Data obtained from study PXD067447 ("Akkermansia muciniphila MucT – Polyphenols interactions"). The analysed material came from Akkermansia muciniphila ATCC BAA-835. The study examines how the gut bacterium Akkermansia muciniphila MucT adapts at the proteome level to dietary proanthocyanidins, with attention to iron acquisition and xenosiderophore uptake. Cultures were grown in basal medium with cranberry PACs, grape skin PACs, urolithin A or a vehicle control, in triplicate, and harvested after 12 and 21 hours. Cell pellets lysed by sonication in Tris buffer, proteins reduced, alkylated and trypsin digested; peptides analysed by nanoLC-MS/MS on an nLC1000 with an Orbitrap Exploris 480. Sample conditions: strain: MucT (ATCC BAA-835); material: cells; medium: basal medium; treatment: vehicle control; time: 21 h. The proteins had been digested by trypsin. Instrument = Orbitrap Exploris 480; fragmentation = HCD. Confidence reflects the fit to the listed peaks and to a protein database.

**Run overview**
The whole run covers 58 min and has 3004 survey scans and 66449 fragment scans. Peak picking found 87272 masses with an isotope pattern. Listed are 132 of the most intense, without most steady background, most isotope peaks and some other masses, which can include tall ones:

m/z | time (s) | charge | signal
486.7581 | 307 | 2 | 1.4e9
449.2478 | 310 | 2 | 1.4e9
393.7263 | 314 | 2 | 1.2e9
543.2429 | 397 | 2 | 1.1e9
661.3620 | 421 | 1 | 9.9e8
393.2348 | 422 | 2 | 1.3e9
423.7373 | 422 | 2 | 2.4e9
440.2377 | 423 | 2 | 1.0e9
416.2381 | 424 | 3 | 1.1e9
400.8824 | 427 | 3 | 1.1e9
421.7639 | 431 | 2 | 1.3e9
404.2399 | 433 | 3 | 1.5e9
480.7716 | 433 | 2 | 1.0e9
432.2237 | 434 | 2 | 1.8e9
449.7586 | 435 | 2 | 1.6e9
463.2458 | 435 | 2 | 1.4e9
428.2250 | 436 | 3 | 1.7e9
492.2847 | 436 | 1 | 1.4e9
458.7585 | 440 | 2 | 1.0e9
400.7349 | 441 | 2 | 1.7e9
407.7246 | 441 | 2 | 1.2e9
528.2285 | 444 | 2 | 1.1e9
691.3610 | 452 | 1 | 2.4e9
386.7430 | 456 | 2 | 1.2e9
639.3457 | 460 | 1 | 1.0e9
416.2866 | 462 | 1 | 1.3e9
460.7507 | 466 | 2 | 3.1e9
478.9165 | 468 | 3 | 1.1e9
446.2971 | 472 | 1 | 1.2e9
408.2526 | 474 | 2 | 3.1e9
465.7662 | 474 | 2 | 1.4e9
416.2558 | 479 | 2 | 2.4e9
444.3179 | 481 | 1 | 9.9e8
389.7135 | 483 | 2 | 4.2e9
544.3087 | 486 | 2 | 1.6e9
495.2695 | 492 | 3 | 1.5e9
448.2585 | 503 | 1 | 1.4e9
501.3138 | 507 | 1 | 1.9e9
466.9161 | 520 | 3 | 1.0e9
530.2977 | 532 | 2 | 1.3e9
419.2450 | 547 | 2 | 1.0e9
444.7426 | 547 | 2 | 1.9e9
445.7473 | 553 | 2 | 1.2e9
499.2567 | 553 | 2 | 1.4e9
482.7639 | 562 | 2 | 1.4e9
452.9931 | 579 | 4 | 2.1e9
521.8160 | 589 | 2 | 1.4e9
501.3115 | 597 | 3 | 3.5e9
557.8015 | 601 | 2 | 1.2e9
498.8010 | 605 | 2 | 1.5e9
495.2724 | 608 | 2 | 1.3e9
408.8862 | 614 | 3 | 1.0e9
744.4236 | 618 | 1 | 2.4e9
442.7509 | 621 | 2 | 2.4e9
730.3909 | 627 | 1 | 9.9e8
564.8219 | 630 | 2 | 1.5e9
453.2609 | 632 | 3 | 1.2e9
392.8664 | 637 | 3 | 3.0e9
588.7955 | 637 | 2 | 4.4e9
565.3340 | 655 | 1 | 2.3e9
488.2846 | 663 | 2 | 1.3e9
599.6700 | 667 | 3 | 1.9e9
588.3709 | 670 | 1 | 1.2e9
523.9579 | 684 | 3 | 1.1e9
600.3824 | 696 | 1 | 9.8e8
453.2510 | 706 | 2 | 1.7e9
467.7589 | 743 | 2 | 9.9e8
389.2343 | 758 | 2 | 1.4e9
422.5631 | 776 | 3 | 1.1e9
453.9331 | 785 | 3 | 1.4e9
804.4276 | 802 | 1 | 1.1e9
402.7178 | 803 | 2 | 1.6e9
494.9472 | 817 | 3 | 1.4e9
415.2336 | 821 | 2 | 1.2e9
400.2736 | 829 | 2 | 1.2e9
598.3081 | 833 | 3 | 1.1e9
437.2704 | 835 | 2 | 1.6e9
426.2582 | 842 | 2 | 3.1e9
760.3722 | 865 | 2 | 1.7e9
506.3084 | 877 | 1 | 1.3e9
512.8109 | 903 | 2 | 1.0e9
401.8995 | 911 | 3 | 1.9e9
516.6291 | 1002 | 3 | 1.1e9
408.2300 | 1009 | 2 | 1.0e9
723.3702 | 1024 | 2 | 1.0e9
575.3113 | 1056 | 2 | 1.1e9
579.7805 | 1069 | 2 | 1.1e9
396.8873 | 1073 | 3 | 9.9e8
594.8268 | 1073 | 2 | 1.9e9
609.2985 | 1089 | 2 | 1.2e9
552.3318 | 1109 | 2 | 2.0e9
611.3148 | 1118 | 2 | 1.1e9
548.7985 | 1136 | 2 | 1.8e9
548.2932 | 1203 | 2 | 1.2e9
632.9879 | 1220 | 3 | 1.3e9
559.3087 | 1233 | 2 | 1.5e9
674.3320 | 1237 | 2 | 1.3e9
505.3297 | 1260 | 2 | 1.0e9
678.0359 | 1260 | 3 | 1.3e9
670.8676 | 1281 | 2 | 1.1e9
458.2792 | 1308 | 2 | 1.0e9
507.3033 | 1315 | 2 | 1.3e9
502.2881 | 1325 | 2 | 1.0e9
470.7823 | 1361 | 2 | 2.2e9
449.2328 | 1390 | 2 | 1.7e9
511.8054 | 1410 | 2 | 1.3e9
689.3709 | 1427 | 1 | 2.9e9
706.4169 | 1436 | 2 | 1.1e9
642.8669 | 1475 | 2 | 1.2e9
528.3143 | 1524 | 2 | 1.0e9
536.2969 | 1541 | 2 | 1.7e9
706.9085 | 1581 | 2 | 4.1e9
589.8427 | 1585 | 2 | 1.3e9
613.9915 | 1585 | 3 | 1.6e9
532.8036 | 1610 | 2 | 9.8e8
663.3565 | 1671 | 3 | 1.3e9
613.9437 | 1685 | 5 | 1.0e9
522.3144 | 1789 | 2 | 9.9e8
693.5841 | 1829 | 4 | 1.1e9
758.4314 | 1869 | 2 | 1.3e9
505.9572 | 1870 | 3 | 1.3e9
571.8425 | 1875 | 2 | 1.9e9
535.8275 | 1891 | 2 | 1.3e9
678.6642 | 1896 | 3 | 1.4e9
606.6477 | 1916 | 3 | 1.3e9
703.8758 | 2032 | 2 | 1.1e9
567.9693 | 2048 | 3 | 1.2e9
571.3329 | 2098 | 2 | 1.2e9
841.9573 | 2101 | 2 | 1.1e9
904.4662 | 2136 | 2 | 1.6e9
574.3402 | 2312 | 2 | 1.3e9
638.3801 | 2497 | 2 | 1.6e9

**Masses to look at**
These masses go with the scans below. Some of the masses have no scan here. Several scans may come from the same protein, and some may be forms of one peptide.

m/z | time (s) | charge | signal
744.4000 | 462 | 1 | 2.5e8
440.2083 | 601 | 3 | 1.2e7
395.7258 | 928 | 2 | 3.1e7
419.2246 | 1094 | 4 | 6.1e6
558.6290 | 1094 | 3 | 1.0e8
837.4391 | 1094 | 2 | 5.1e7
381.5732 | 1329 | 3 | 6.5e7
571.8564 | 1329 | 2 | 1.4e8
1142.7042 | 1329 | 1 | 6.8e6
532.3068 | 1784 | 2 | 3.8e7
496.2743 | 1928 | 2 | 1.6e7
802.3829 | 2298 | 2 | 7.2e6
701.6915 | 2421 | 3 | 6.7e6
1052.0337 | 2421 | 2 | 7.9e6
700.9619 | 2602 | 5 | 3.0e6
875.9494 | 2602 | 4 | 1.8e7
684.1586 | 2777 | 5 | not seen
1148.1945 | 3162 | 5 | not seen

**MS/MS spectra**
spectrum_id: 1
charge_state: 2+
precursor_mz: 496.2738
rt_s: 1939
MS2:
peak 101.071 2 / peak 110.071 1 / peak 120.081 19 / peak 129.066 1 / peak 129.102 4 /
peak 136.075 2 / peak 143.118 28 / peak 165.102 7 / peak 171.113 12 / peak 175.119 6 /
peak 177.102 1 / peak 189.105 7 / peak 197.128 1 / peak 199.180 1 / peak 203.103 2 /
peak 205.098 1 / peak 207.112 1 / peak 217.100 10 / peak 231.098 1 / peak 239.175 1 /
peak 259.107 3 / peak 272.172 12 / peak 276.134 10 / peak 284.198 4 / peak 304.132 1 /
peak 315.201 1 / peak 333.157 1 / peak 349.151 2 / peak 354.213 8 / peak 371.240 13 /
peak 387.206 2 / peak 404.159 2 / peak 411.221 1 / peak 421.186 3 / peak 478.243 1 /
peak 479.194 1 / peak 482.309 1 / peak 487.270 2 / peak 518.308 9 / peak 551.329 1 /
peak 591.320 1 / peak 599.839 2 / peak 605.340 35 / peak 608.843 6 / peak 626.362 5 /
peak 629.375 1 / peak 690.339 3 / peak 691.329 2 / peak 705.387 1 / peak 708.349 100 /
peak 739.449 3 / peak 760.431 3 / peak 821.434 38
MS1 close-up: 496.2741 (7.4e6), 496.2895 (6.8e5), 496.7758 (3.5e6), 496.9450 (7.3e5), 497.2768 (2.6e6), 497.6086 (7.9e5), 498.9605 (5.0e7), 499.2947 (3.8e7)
Assigned peaks: [(175.12, "y1+ +R"), (371.24, "y3+ +PV"), (518.31, "y4+ +F"), (605.34, "y5+ +S"), (708.35, "y6+ +C"), (821.43, "y7+ +I"), (411.22, "y7++"), (171.11, "b2+ +GL"), (284.20, "b3+ +I"), (387.21, "b4+ +C"), (354.21, "y3-NH3+"), (690.34, "y6-H2O+"), (691.33, "y6-NH3+"), (143.12, "a2+"), (487.27, "parent-H2O++"), (189.11, "internal IC-CO"), (197.13, "internal PV"), (217.10, "internal IC"), (304.13, "internal ICS"), (120.08, "Imm-F")]
Call: GLICSFPVR [near certain]
From: Malate dehydrogenase (mdh, B2UKY5)

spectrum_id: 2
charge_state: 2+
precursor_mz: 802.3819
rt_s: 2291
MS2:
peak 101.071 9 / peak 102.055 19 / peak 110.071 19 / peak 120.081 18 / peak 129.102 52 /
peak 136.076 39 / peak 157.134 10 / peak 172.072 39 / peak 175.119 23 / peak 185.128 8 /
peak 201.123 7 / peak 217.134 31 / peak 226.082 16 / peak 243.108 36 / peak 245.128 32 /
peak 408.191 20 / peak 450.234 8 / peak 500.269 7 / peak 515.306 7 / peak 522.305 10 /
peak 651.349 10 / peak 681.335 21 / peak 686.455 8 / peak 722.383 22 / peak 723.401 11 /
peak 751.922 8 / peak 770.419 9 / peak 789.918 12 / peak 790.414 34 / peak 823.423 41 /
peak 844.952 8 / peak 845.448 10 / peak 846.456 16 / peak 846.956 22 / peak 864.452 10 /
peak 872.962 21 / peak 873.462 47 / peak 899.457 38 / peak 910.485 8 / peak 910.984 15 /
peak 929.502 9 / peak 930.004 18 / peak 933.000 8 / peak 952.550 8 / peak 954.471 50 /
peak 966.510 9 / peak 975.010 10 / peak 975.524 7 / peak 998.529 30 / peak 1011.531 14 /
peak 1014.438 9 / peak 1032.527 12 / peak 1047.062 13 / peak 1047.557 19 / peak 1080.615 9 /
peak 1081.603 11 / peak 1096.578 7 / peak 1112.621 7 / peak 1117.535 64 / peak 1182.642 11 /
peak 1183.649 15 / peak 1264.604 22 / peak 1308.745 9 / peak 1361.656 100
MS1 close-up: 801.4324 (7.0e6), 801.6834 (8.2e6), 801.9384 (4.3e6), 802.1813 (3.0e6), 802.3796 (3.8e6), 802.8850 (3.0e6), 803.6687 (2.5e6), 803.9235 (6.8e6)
Assigned peaks: [(175.12, "y1+ +R"), (522.31, "y4+ +AYI"), (651.35, "y5+ +E"), (722.38, "y6+ +A"), (823.42, "y7+ +T"), (954.47, "y8+ +M"), (1117.54, "y9+ +Y"), (1264.60, "y10+ +F"), (1361.66, "y11+ +P"), (681.34, "y11++"), (172.07, "b2+ +NG"), (243.11, "b3+ +A"), (226.08, "b3-NH3+"), (217.13, "internal PF-CO"), (245.13, "internal PF"), (408.19, "internal PFY"), (102.06, "Imm-E"), (120.08, "Imm-F"), (136.08, "Imm-Y")]
Call: NGAPFYMTAEAYIR [near certain]
From: AsmA-like C-terminal domain-containing protein (Amuc_1639, B2UM15)
Likely interfering peptide: VRLTNGEEVIAYIGGEGHNLQEHSIVLVR/4 at m/z 801.43, with y6+ 686.46, b7+ 770.42, b8+ 899.46, b9+ 998.53, y9+ 1080.62, b11+ 1182.64

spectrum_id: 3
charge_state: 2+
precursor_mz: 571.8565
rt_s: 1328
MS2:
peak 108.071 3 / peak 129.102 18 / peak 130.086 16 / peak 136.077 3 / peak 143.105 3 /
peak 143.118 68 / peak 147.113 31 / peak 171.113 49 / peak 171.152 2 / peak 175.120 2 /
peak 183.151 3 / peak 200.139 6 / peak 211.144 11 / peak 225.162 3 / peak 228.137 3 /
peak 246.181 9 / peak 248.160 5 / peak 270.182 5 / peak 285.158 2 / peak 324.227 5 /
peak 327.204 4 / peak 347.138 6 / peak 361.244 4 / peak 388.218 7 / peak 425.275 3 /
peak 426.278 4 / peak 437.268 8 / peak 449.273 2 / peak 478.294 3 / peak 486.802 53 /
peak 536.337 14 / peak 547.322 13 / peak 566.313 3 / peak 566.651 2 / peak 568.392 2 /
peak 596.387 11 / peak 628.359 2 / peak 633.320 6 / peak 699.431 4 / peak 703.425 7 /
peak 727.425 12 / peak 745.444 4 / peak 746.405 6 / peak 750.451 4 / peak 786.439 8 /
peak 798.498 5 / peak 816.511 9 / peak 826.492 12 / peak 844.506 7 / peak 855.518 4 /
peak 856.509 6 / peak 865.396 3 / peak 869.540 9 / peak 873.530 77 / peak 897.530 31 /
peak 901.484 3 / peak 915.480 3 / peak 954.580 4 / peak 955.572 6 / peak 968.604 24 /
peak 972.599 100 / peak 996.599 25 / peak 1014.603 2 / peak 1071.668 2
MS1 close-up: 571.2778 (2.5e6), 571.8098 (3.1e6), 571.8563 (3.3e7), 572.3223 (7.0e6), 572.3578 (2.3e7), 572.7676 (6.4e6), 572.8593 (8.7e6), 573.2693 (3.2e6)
Assigned peaks: [(147.11, "y1+ +K"), (246.18, "y2+ +V"), (547.32, "y5+ +PGF"), (703.43, "y6+ +R"), (816.51, "y7+ +L"), (873.53, "y8+ +G"), (437.27, "y8++"), (972.60, "y9+ +V"), (486.80, "y9++"), (1071.67, "y10+ +V"), (536.34, "y10++"), (171.11, "b2+ +AV"), (270.18, "b3+ +V"), (327.20, "b4+ +G"), (596.39, "b6+ +LR"), (897.53, "b9+ +PGF"), (449.27, "b9++"), (996.60, "b10+ +V"), (129.10, "y1-H2O+"), (130.09, "y1-NH3+"), (856.51, "y8-NH3+"), (955.57, "y9-NH3+"), (478.29, "y9-NH3++"), (143.12, "a2+"), (568.39, "a6+"), (869.54, "a9+"), (968.60, "a10+")]
Call: AVVGLRPGFVK [near certain]
From: AsmA-like C-terminal domain-containing protein (Amuc_1639, B2UM15)

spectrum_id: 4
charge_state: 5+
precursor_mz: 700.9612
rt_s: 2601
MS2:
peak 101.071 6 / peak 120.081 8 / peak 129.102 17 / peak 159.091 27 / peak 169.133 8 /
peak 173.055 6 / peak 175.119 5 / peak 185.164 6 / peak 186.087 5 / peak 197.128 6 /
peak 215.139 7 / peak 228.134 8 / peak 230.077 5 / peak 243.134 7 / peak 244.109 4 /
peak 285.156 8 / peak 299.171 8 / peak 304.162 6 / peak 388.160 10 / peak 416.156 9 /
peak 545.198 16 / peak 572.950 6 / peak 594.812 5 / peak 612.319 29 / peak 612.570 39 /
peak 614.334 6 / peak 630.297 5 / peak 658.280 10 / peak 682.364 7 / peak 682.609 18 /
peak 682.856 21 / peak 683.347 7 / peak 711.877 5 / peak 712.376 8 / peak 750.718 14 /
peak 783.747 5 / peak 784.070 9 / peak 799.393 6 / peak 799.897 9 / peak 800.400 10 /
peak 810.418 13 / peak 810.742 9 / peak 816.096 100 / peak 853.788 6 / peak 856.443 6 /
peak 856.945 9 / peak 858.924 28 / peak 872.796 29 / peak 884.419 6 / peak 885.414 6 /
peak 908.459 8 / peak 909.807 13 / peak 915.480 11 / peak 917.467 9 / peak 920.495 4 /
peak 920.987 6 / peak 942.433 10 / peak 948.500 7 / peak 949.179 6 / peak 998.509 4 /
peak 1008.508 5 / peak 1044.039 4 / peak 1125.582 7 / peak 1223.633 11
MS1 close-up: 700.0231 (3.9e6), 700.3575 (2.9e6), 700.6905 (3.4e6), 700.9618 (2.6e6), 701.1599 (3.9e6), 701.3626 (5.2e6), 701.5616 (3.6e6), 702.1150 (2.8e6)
Assigned peaks: [(175.12, "y1+ +R"), (304.16, "y2+ +E"), (917.47, "y7+"), (594.81, "y10++ +ATV"), (915.48, "y15++"), (712.38, "y18+++ +AFS"), (1125.58, "y19++ +D"), (750.72, "y19+++"), (783.75, "y20+++ +V"), (1223.63, "y21++ +P"), (816.10, "y21+++"), (853.79, "y22+++ +L"), (872.80, "y23+++ +G"), (948.50, "y25+++ +VQ"), (173.06, "b2+ +DG"), (230.08, "b3+ +G"), (416.16, "b4+ +W"), (545.20, "b5+ +E"), (658.28, "b6+ +I"), (885.41, "b8+ +VQ"), (942.43, "b9+ +G"), (388.16, "a4+"), (169.13, "internal PV-CO"), (186.09, "internal QG"), (197.13, "internal PV"), (215.14, "internal EI-CO"), (228.13, "internal VQ"), (243.13, "internal EI"), (244.11, "internal GW"), (285.16, "internal VQG"), (299.17, "internal QGL"), (101.07, "Imm-Q"), (120.08, "Imm-F"), (159.09, "Imm-W")]
Call: DGGWEIVQGLPVDAFSREKIDATVNELKEER [near certain]
From: Malate dehydrogenase (mdh, B2UKY5)

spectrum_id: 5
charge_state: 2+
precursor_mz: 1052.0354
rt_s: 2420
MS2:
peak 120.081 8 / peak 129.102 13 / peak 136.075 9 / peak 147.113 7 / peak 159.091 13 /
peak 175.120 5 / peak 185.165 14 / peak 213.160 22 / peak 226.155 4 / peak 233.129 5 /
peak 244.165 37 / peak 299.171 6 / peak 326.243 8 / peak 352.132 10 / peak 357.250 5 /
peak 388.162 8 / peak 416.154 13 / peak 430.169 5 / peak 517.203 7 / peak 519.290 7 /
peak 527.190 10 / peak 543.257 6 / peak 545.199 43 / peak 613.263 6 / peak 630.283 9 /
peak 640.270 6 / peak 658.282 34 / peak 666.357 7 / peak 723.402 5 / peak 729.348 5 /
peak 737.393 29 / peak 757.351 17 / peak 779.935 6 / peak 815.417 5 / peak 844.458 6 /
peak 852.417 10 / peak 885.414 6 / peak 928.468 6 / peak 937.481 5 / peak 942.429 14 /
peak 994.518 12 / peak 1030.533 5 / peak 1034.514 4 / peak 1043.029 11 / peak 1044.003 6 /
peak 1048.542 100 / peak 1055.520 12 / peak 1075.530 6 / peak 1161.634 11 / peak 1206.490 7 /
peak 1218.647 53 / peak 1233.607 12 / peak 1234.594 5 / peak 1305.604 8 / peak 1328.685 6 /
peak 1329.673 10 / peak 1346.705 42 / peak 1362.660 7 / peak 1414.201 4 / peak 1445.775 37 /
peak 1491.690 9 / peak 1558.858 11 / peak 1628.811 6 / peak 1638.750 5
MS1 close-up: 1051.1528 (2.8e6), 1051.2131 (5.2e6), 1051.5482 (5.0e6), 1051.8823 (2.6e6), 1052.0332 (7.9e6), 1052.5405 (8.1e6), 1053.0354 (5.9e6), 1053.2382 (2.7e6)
Relative to scan 4, this peptide measures about 1397.71 Da lighter. Shared peaks include scan 4's b4+, b5+, b6+, b8+ and b9+.
Assigned peaks: [(147.11, "y1+ +K"), (519.29, "y4+ +SRE"), (666.36, "y5+ +F"), (737.39, "y6+ +A"), (852.42, "y7+ +D"), (1048.54, "y9+ +PV"), (1161.63, "y10+ +L"), (1218.65, "y11+ +G"), (1346.71, "y12+ +Q"), (1445.78, "y13+ +V"), (723.40, "y13++"), (1558.86, "y14+ +I"), (779.94, "y14++"), (844.46, "y15++ +E"), (937.48, "y16++ +W"), (994.52, "y18++ +GG"), (416.15, "b4+"), (545.20, "b5+ +E"), (658.28, "b6+ +I"), (757.35, "b7+ +V"), (885.41, "b8+ +Q"), (942.43, "b9+ +G"), (1055.52, "b10+ +L"), (129.10, "y1-H2O+"), (1030.53, "y9-H2O+"), (1328.69, "y12-H2O+"), (1329.67, "y12-NH3+"), (527.19, "b5-H2O+"), (640.27, "b6-H2O+"), (1234.59, "b12-NH3+"), (388.16, "a4+"), (517.20, "a5+"), (1043.03, "parent-H2O++"), (185.17, "internal IV-CO"), (213.16, "internal IV"), (299.17, "internal QGL"), (430.17, "internal GGWE"), (120.08, "Imm-F"), (159.09, "Imm-W")]
Call: DGGWEIVQGLPVDAFSREK [near certain]
From: Malate dehydrogenase (mdh, B2UKY5)

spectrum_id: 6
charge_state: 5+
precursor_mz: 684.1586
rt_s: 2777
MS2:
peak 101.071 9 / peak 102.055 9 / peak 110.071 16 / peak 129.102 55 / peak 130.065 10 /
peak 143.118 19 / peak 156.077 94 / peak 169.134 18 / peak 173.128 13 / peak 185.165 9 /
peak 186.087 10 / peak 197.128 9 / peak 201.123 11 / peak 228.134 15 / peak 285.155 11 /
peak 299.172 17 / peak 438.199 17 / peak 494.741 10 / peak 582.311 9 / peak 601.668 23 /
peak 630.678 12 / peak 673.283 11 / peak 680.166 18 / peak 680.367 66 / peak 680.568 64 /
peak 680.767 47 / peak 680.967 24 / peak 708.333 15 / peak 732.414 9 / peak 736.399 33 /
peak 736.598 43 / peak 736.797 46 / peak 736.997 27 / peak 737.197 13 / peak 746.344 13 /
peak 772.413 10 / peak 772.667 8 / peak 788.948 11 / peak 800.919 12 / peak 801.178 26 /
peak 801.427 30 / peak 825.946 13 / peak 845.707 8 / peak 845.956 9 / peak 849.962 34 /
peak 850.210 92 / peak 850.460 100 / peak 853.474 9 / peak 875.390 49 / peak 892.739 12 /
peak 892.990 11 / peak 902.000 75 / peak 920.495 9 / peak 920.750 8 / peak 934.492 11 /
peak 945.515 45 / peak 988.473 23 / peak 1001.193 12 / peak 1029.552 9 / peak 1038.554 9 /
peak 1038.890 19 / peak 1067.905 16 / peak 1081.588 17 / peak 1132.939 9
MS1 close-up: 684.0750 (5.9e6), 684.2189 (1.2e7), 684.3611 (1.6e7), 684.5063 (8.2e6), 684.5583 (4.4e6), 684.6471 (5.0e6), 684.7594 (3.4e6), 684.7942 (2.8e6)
Assigned peaks: [(746.34, "b7+"), (875.39, "b8+ +E"), (438.20, "b8++"), (988.47, "b9+ +I"), (494.74, "b9++"), (129.10, "y1-H2O+"), (101.07, "Imm-Q"), (102.06, "Imm-E")]
Call: TTKDGGWEIVQGLPVDAFSREKIDATVNELK [toss-up]
From: Malate dehydrogenase (mdh, B2UKY5), if the peptide is right

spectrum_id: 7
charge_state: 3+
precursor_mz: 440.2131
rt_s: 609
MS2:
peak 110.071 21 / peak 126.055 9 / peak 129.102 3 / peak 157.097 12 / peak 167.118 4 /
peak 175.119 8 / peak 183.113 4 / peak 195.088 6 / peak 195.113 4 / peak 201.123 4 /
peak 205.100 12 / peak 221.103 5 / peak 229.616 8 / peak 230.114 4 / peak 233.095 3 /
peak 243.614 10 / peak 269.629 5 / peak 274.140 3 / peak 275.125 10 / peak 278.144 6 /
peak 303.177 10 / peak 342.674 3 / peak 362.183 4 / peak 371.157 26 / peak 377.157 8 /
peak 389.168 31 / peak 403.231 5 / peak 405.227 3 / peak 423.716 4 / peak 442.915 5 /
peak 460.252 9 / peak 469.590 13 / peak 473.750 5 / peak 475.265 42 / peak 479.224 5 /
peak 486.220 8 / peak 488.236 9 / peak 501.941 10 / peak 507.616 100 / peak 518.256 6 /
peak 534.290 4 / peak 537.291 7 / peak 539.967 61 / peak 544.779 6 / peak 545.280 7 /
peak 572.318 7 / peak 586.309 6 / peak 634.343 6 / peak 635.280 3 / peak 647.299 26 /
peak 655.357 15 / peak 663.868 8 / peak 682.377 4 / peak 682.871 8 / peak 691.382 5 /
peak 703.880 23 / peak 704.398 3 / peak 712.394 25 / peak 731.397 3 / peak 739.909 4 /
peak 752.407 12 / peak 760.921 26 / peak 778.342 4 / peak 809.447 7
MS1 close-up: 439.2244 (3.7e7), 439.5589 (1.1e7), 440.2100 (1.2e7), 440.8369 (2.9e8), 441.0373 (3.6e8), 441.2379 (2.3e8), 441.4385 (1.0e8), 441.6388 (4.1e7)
Assigned peaks: [(175.12, "y1+ +R"), (403.23, "y3+ +VE"), (460.25, "y4+ +G"), (342.67, "y6++ +SH"), (479.22, "y9++ +ASD"), (362.18, "b3+ +(pyro)-QLH"), (635.28, "b6+ +ASD"), (110.07, "Imm-H")]
Call: (pyro)-QLHASDSHGVER [very likely]
From: AsmA-like C-terminal domain-containing protein (Amuc_1639, B2UM15)

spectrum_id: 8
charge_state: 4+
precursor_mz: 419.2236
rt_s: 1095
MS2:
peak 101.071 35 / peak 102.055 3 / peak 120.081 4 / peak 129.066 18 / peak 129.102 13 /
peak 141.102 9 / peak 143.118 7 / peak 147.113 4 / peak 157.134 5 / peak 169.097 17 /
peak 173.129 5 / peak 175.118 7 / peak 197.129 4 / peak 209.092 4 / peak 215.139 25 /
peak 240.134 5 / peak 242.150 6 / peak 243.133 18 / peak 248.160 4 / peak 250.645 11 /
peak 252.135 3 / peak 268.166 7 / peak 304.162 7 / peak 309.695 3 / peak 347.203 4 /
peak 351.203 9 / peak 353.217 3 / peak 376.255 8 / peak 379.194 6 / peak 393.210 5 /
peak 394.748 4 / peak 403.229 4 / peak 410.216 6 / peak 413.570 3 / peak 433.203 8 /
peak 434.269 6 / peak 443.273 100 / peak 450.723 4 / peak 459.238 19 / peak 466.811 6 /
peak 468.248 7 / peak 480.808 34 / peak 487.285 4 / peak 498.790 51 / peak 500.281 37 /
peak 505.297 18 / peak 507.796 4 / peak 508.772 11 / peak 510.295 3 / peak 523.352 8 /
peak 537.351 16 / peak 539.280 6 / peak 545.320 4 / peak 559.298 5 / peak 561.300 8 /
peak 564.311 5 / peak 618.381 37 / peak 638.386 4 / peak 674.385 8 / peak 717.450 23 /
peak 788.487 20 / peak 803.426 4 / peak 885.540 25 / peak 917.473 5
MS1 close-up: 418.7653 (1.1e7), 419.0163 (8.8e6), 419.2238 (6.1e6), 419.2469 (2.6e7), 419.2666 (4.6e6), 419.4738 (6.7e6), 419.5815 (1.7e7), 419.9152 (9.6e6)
Relative to scan 4, the neutral mass is about 1826.90 Da lighter. The peaks in common include that scan's y1+, y2+ and y7+.
Assigned peaks: [(175.12, "y1+ +R"), (304.16, "y2+ +E"), (433.20, "y3+ +E"), (561.30, "y4+ +K"), (674.39, "y5+ +L"), (803.43, "y6+ +E"), (917.47, "y7+ +N"), (459.24, "y7++"), (508.77, "y8++ +V"), (559.30, "y9++ +T"), (393.21, "y6-H2O++"), (450.72, "y7-NH3++"), (240.13, "b2-H2O+"), (353.22, "b3-H2O+"), (468.25, "b4-H2O+"), (539.28, "b5-H2O+"), (102.06, "a1+")]
Call: EKIDATVNELKEER [near certain]
From: Malate dehydrogenase (mdh, B2UKY5)
Likely interfering peptide: GAIEPAVLEKTK/3 at m/z 419.25, with b2+ 129.07, y1+ 147.11, b3+ 242.15, y2+ 248.16, y3+ 376.26, y4+ 505.30, y5+ 618.38, y6+ 717.45, y7+ 788.49, y8+ 885.54

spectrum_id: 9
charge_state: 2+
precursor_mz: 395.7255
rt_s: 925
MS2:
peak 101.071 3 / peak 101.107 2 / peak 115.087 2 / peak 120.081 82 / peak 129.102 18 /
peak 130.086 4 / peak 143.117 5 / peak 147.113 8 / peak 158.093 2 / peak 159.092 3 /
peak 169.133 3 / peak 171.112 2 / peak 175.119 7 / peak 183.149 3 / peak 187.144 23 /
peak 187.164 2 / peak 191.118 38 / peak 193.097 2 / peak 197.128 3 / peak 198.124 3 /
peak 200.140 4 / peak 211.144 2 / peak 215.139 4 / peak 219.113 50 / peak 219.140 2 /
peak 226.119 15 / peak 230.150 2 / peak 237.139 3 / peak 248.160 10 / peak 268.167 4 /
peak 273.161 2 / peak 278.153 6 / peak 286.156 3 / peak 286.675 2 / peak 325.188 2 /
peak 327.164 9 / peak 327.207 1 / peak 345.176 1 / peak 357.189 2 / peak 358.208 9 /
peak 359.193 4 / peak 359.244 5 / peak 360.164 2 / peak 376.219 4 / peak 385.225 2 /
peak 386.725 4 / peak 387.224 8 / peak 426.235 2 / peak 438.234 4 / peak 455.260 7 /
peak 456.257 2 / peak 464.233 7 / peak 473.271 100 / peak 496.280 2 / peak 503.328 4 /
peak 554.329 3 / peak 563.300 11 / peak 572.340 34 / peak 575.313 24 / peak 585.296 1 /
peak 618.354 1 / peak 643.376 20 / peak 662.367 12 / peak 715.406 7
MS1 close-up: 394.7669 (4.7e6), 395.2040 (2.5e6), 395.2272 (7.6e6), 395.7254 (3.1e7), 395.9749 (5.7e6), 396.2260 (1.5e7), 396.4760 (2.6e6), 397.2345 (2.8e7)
Assigned peaks: [(147.11, "y1+ +K"), (248.16, "y2+ +T"), (376.22, "y3+ +Q"), (473.27, "y4+ +P"), (237.14, "y4++"), (572.34, "y5+ +V"), (286.68, "y5++"), (643.38, "y6+ +A"), (219.11, "b2+ +FA"), (129.10, "y1-H2O+"), (130.09, "y1-NH3+"), (230.15, "y2-H2O+"), (358.21, "y3-H2O+"), (359.19, "y3-NH3+"), (455.26, "y4-H2O+"), (554.33, "y5-H2O+"), (191.12, "a2+"), (386.73, "parent-H2O++"), (143.12, "internal AV-CO"), (169.13, "internal VP-CO"), (171.11, "internal AV"), (197.13, "internal VP"), (198.12, "internal PQ-CO"), (226.12, "internal PQ"), (268.17, "internal AVP"), (325.19, "internal VPQ"), (327.16, "internal PQT"), (426.24, "internal VPQT"), (101.07, "Imm-Q"), (101.11, "Imm-K"), (120.08, "Imm-F")]
Call: FAVPQTK [near certain]
From: AsmA-like C-terminal domain-containing protein (Amuc_1639, B2UM15)

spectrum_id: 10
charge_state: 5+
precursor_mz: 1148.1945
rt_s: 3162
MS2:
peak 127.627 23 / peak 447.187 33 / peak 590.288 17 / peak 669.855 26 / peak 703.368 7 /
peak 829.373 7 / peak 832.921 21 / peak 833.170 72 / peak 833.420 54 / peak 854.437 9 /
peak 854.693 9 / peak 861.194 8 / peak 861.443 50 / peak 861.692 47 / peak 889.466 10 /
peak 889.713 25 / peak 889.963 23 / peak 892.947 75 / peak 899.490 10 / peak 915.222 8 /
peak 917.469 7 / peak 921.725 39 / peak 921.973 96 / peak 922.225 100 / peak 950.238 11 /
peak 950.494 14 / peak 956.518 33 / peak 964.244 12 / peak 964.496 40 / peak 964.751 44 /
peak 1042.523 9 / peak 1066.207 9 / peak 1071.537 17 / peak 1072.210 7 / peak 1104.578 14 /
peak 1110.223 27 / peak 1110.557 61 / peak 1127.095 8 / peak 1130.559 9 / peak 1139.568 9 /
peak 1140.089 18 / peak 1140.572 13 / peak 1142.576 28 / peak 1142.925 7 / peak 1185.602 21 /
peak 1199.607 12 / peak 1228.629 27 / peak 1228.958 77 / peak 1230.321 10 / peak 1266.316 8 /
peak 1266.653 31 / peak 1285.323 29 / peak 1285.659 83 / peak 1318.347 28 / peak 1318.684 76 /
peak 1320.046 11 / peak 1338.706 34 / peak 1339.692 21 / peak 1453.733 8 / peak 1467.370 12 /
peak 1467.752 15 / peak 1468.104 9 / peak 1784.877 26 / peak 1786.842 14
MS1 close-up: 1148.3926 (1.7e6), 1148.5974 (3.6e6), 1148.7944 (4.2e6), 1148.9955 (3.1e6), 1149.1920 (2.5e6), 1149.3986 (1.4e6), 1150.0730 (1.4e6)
Assigned peaks: none made
Call: unassigned

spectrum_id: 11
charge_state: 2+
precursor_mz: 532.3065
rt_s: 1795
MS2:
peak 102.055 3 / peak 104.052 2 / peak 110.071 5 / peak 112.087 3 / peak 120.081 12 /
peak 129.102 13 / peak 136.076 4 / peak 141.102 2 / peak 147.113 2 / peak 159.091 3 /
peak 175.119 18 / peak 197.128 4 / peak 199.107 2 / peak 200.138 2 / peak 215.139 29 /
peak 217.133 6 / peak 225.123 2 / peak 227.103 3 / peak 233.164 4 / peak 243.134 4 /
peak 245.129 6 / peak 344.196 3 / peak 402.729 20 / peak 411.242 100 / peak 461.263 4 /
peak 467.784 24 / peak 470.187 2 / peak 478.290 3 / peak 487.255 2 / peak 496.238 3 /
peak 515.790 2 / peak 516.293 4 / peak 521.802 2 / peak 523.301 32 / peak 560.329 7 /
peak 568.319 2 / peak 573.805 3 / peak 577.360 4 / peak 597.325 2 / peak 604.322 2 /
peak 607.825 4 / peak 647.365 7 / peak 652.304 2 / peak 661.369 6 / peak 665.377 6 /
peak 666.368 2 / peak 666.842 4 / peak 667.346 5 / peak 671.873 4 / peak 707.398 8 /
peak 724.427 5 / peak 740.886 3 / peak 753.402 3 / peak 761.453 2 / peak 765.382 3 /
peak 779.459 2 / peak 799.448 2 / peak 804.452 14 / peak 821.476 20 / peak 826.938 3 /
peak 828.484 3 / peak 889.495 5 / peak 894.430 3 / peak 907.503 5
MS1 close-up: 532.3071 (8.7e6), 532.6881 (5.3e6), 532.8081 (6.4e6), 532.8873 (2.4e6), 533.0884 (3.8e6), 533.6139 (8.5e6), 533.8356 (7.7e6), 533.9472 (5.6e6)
Assigned peaks: [(175.12, "y1+ +R"), (478.29, "y3+ +FR"), (577.36, "y4+ +V"), (724.43, "y5+ +F"), (821.48, "y6+ +P"), (411.24, "y6++"), (467.78, "y7++ +L"), (243.13, "b2+ +EL"), (487.26, "b4+ +PF"), (889.50, "b7+ +VFR"), (461.26, "y3-NH3+"), (560.33, "y4-NH3+"), (707.40, "y5-NH3+"), (804.45, "y6-NH3+"), (402.73, "y6-NH3++"), (225.12, "b2-H2O+"), (568.32, "b5-H2O+"), (102.06, "a1+"), (215.14, "a2+"), (523.30, "parent-H2O++"), (217.13, "internal PF-CO"), (245.13, "internal PF"), (344.20, "internal PFV"), (647.37, "internal PFVFR"), (112.09, "Imm-R-NH3"), (120.08, "Imm-F")]
Call: ELPFVFRR [near certain]
From: AsmA-like C-terminal domain-containing protein (Amuc_1639, B2UM15)

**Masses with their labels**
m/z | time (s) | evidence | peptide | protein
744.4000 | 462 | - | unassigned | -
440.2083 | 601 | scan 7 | (pyro)-QLHASDSHGVER | AsmA-like C-terminal domain-containing protein (B2UM15)
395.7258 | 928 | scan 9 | FAVPQTK | AsmA-like C-terminal domain-containing protein (B2UM15)
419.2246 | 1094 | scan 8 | EKIDATVNELKEER | mdh
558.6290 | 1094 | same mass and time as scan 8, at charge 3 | EKIDATVNELKEER | mdh
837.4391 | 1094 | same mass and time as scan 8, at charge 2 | EKIDATVNELKEER | mdh
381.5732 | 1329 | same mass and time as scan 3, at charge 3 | AVVGLRPGFVK | AsmA-like C-terminal domain-containing protein (B2UM15)
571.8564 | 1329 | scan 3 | AVVGLRPGFVK | AsmA-like C-terminal domain-containing protein (B2UM15)
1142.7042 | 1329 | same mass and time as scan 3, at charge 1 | AVVGLRPGFVK | AsmA-like C-terminal domain-containing protein (B2UM15)
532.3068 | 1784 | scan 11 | ELPFVFRR | AsmA-like C-terminal domain-containing protein (B2UM15)
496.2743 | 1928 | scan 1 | GLICSFPVR | mdh
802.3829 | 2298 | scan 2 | NGAPFYMTAEAYIR | AsmA-like C-terminal domain-containing protein (B2UM15)
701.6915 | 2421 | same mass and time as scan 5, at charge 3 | DGGWEIVQGLPVDAFSREK | mdh
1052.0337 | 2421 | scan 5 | DGGWEIVQGLPVDAFSREK | mdh
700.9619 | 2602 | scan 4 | DGGWEIVQGLPVDAFSREKIDATVNELKEER | mdh
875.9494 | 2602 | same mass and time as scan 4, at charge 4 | DGGWEIVQGLPVDAFSREKIDATVNELKEER | mdh
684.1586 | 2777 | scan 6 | TTKDGGWEIVQGLPVDAFSREKIDATVNELK (uncertain) | mdh, if the peptide is right
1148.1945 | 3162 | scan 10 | unassigned | -

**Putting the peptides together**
- Scans 1, 4, 5 and 8: 4 peptides of Malate dehydrogenase (mdh, B2UKY5). These scans cover residues 278-286 and 290-320 of its 329 residues. Scan 6 may belong here too.
- Scans 2, 3, 7, 9 and 11: 5 peptides of AsmA-like C-terminal domain-containing protein (Amuc_1639, B2UM15). These scans cover residues 3-14, 160-177, 179-186 and 208-221 of its 527 residues.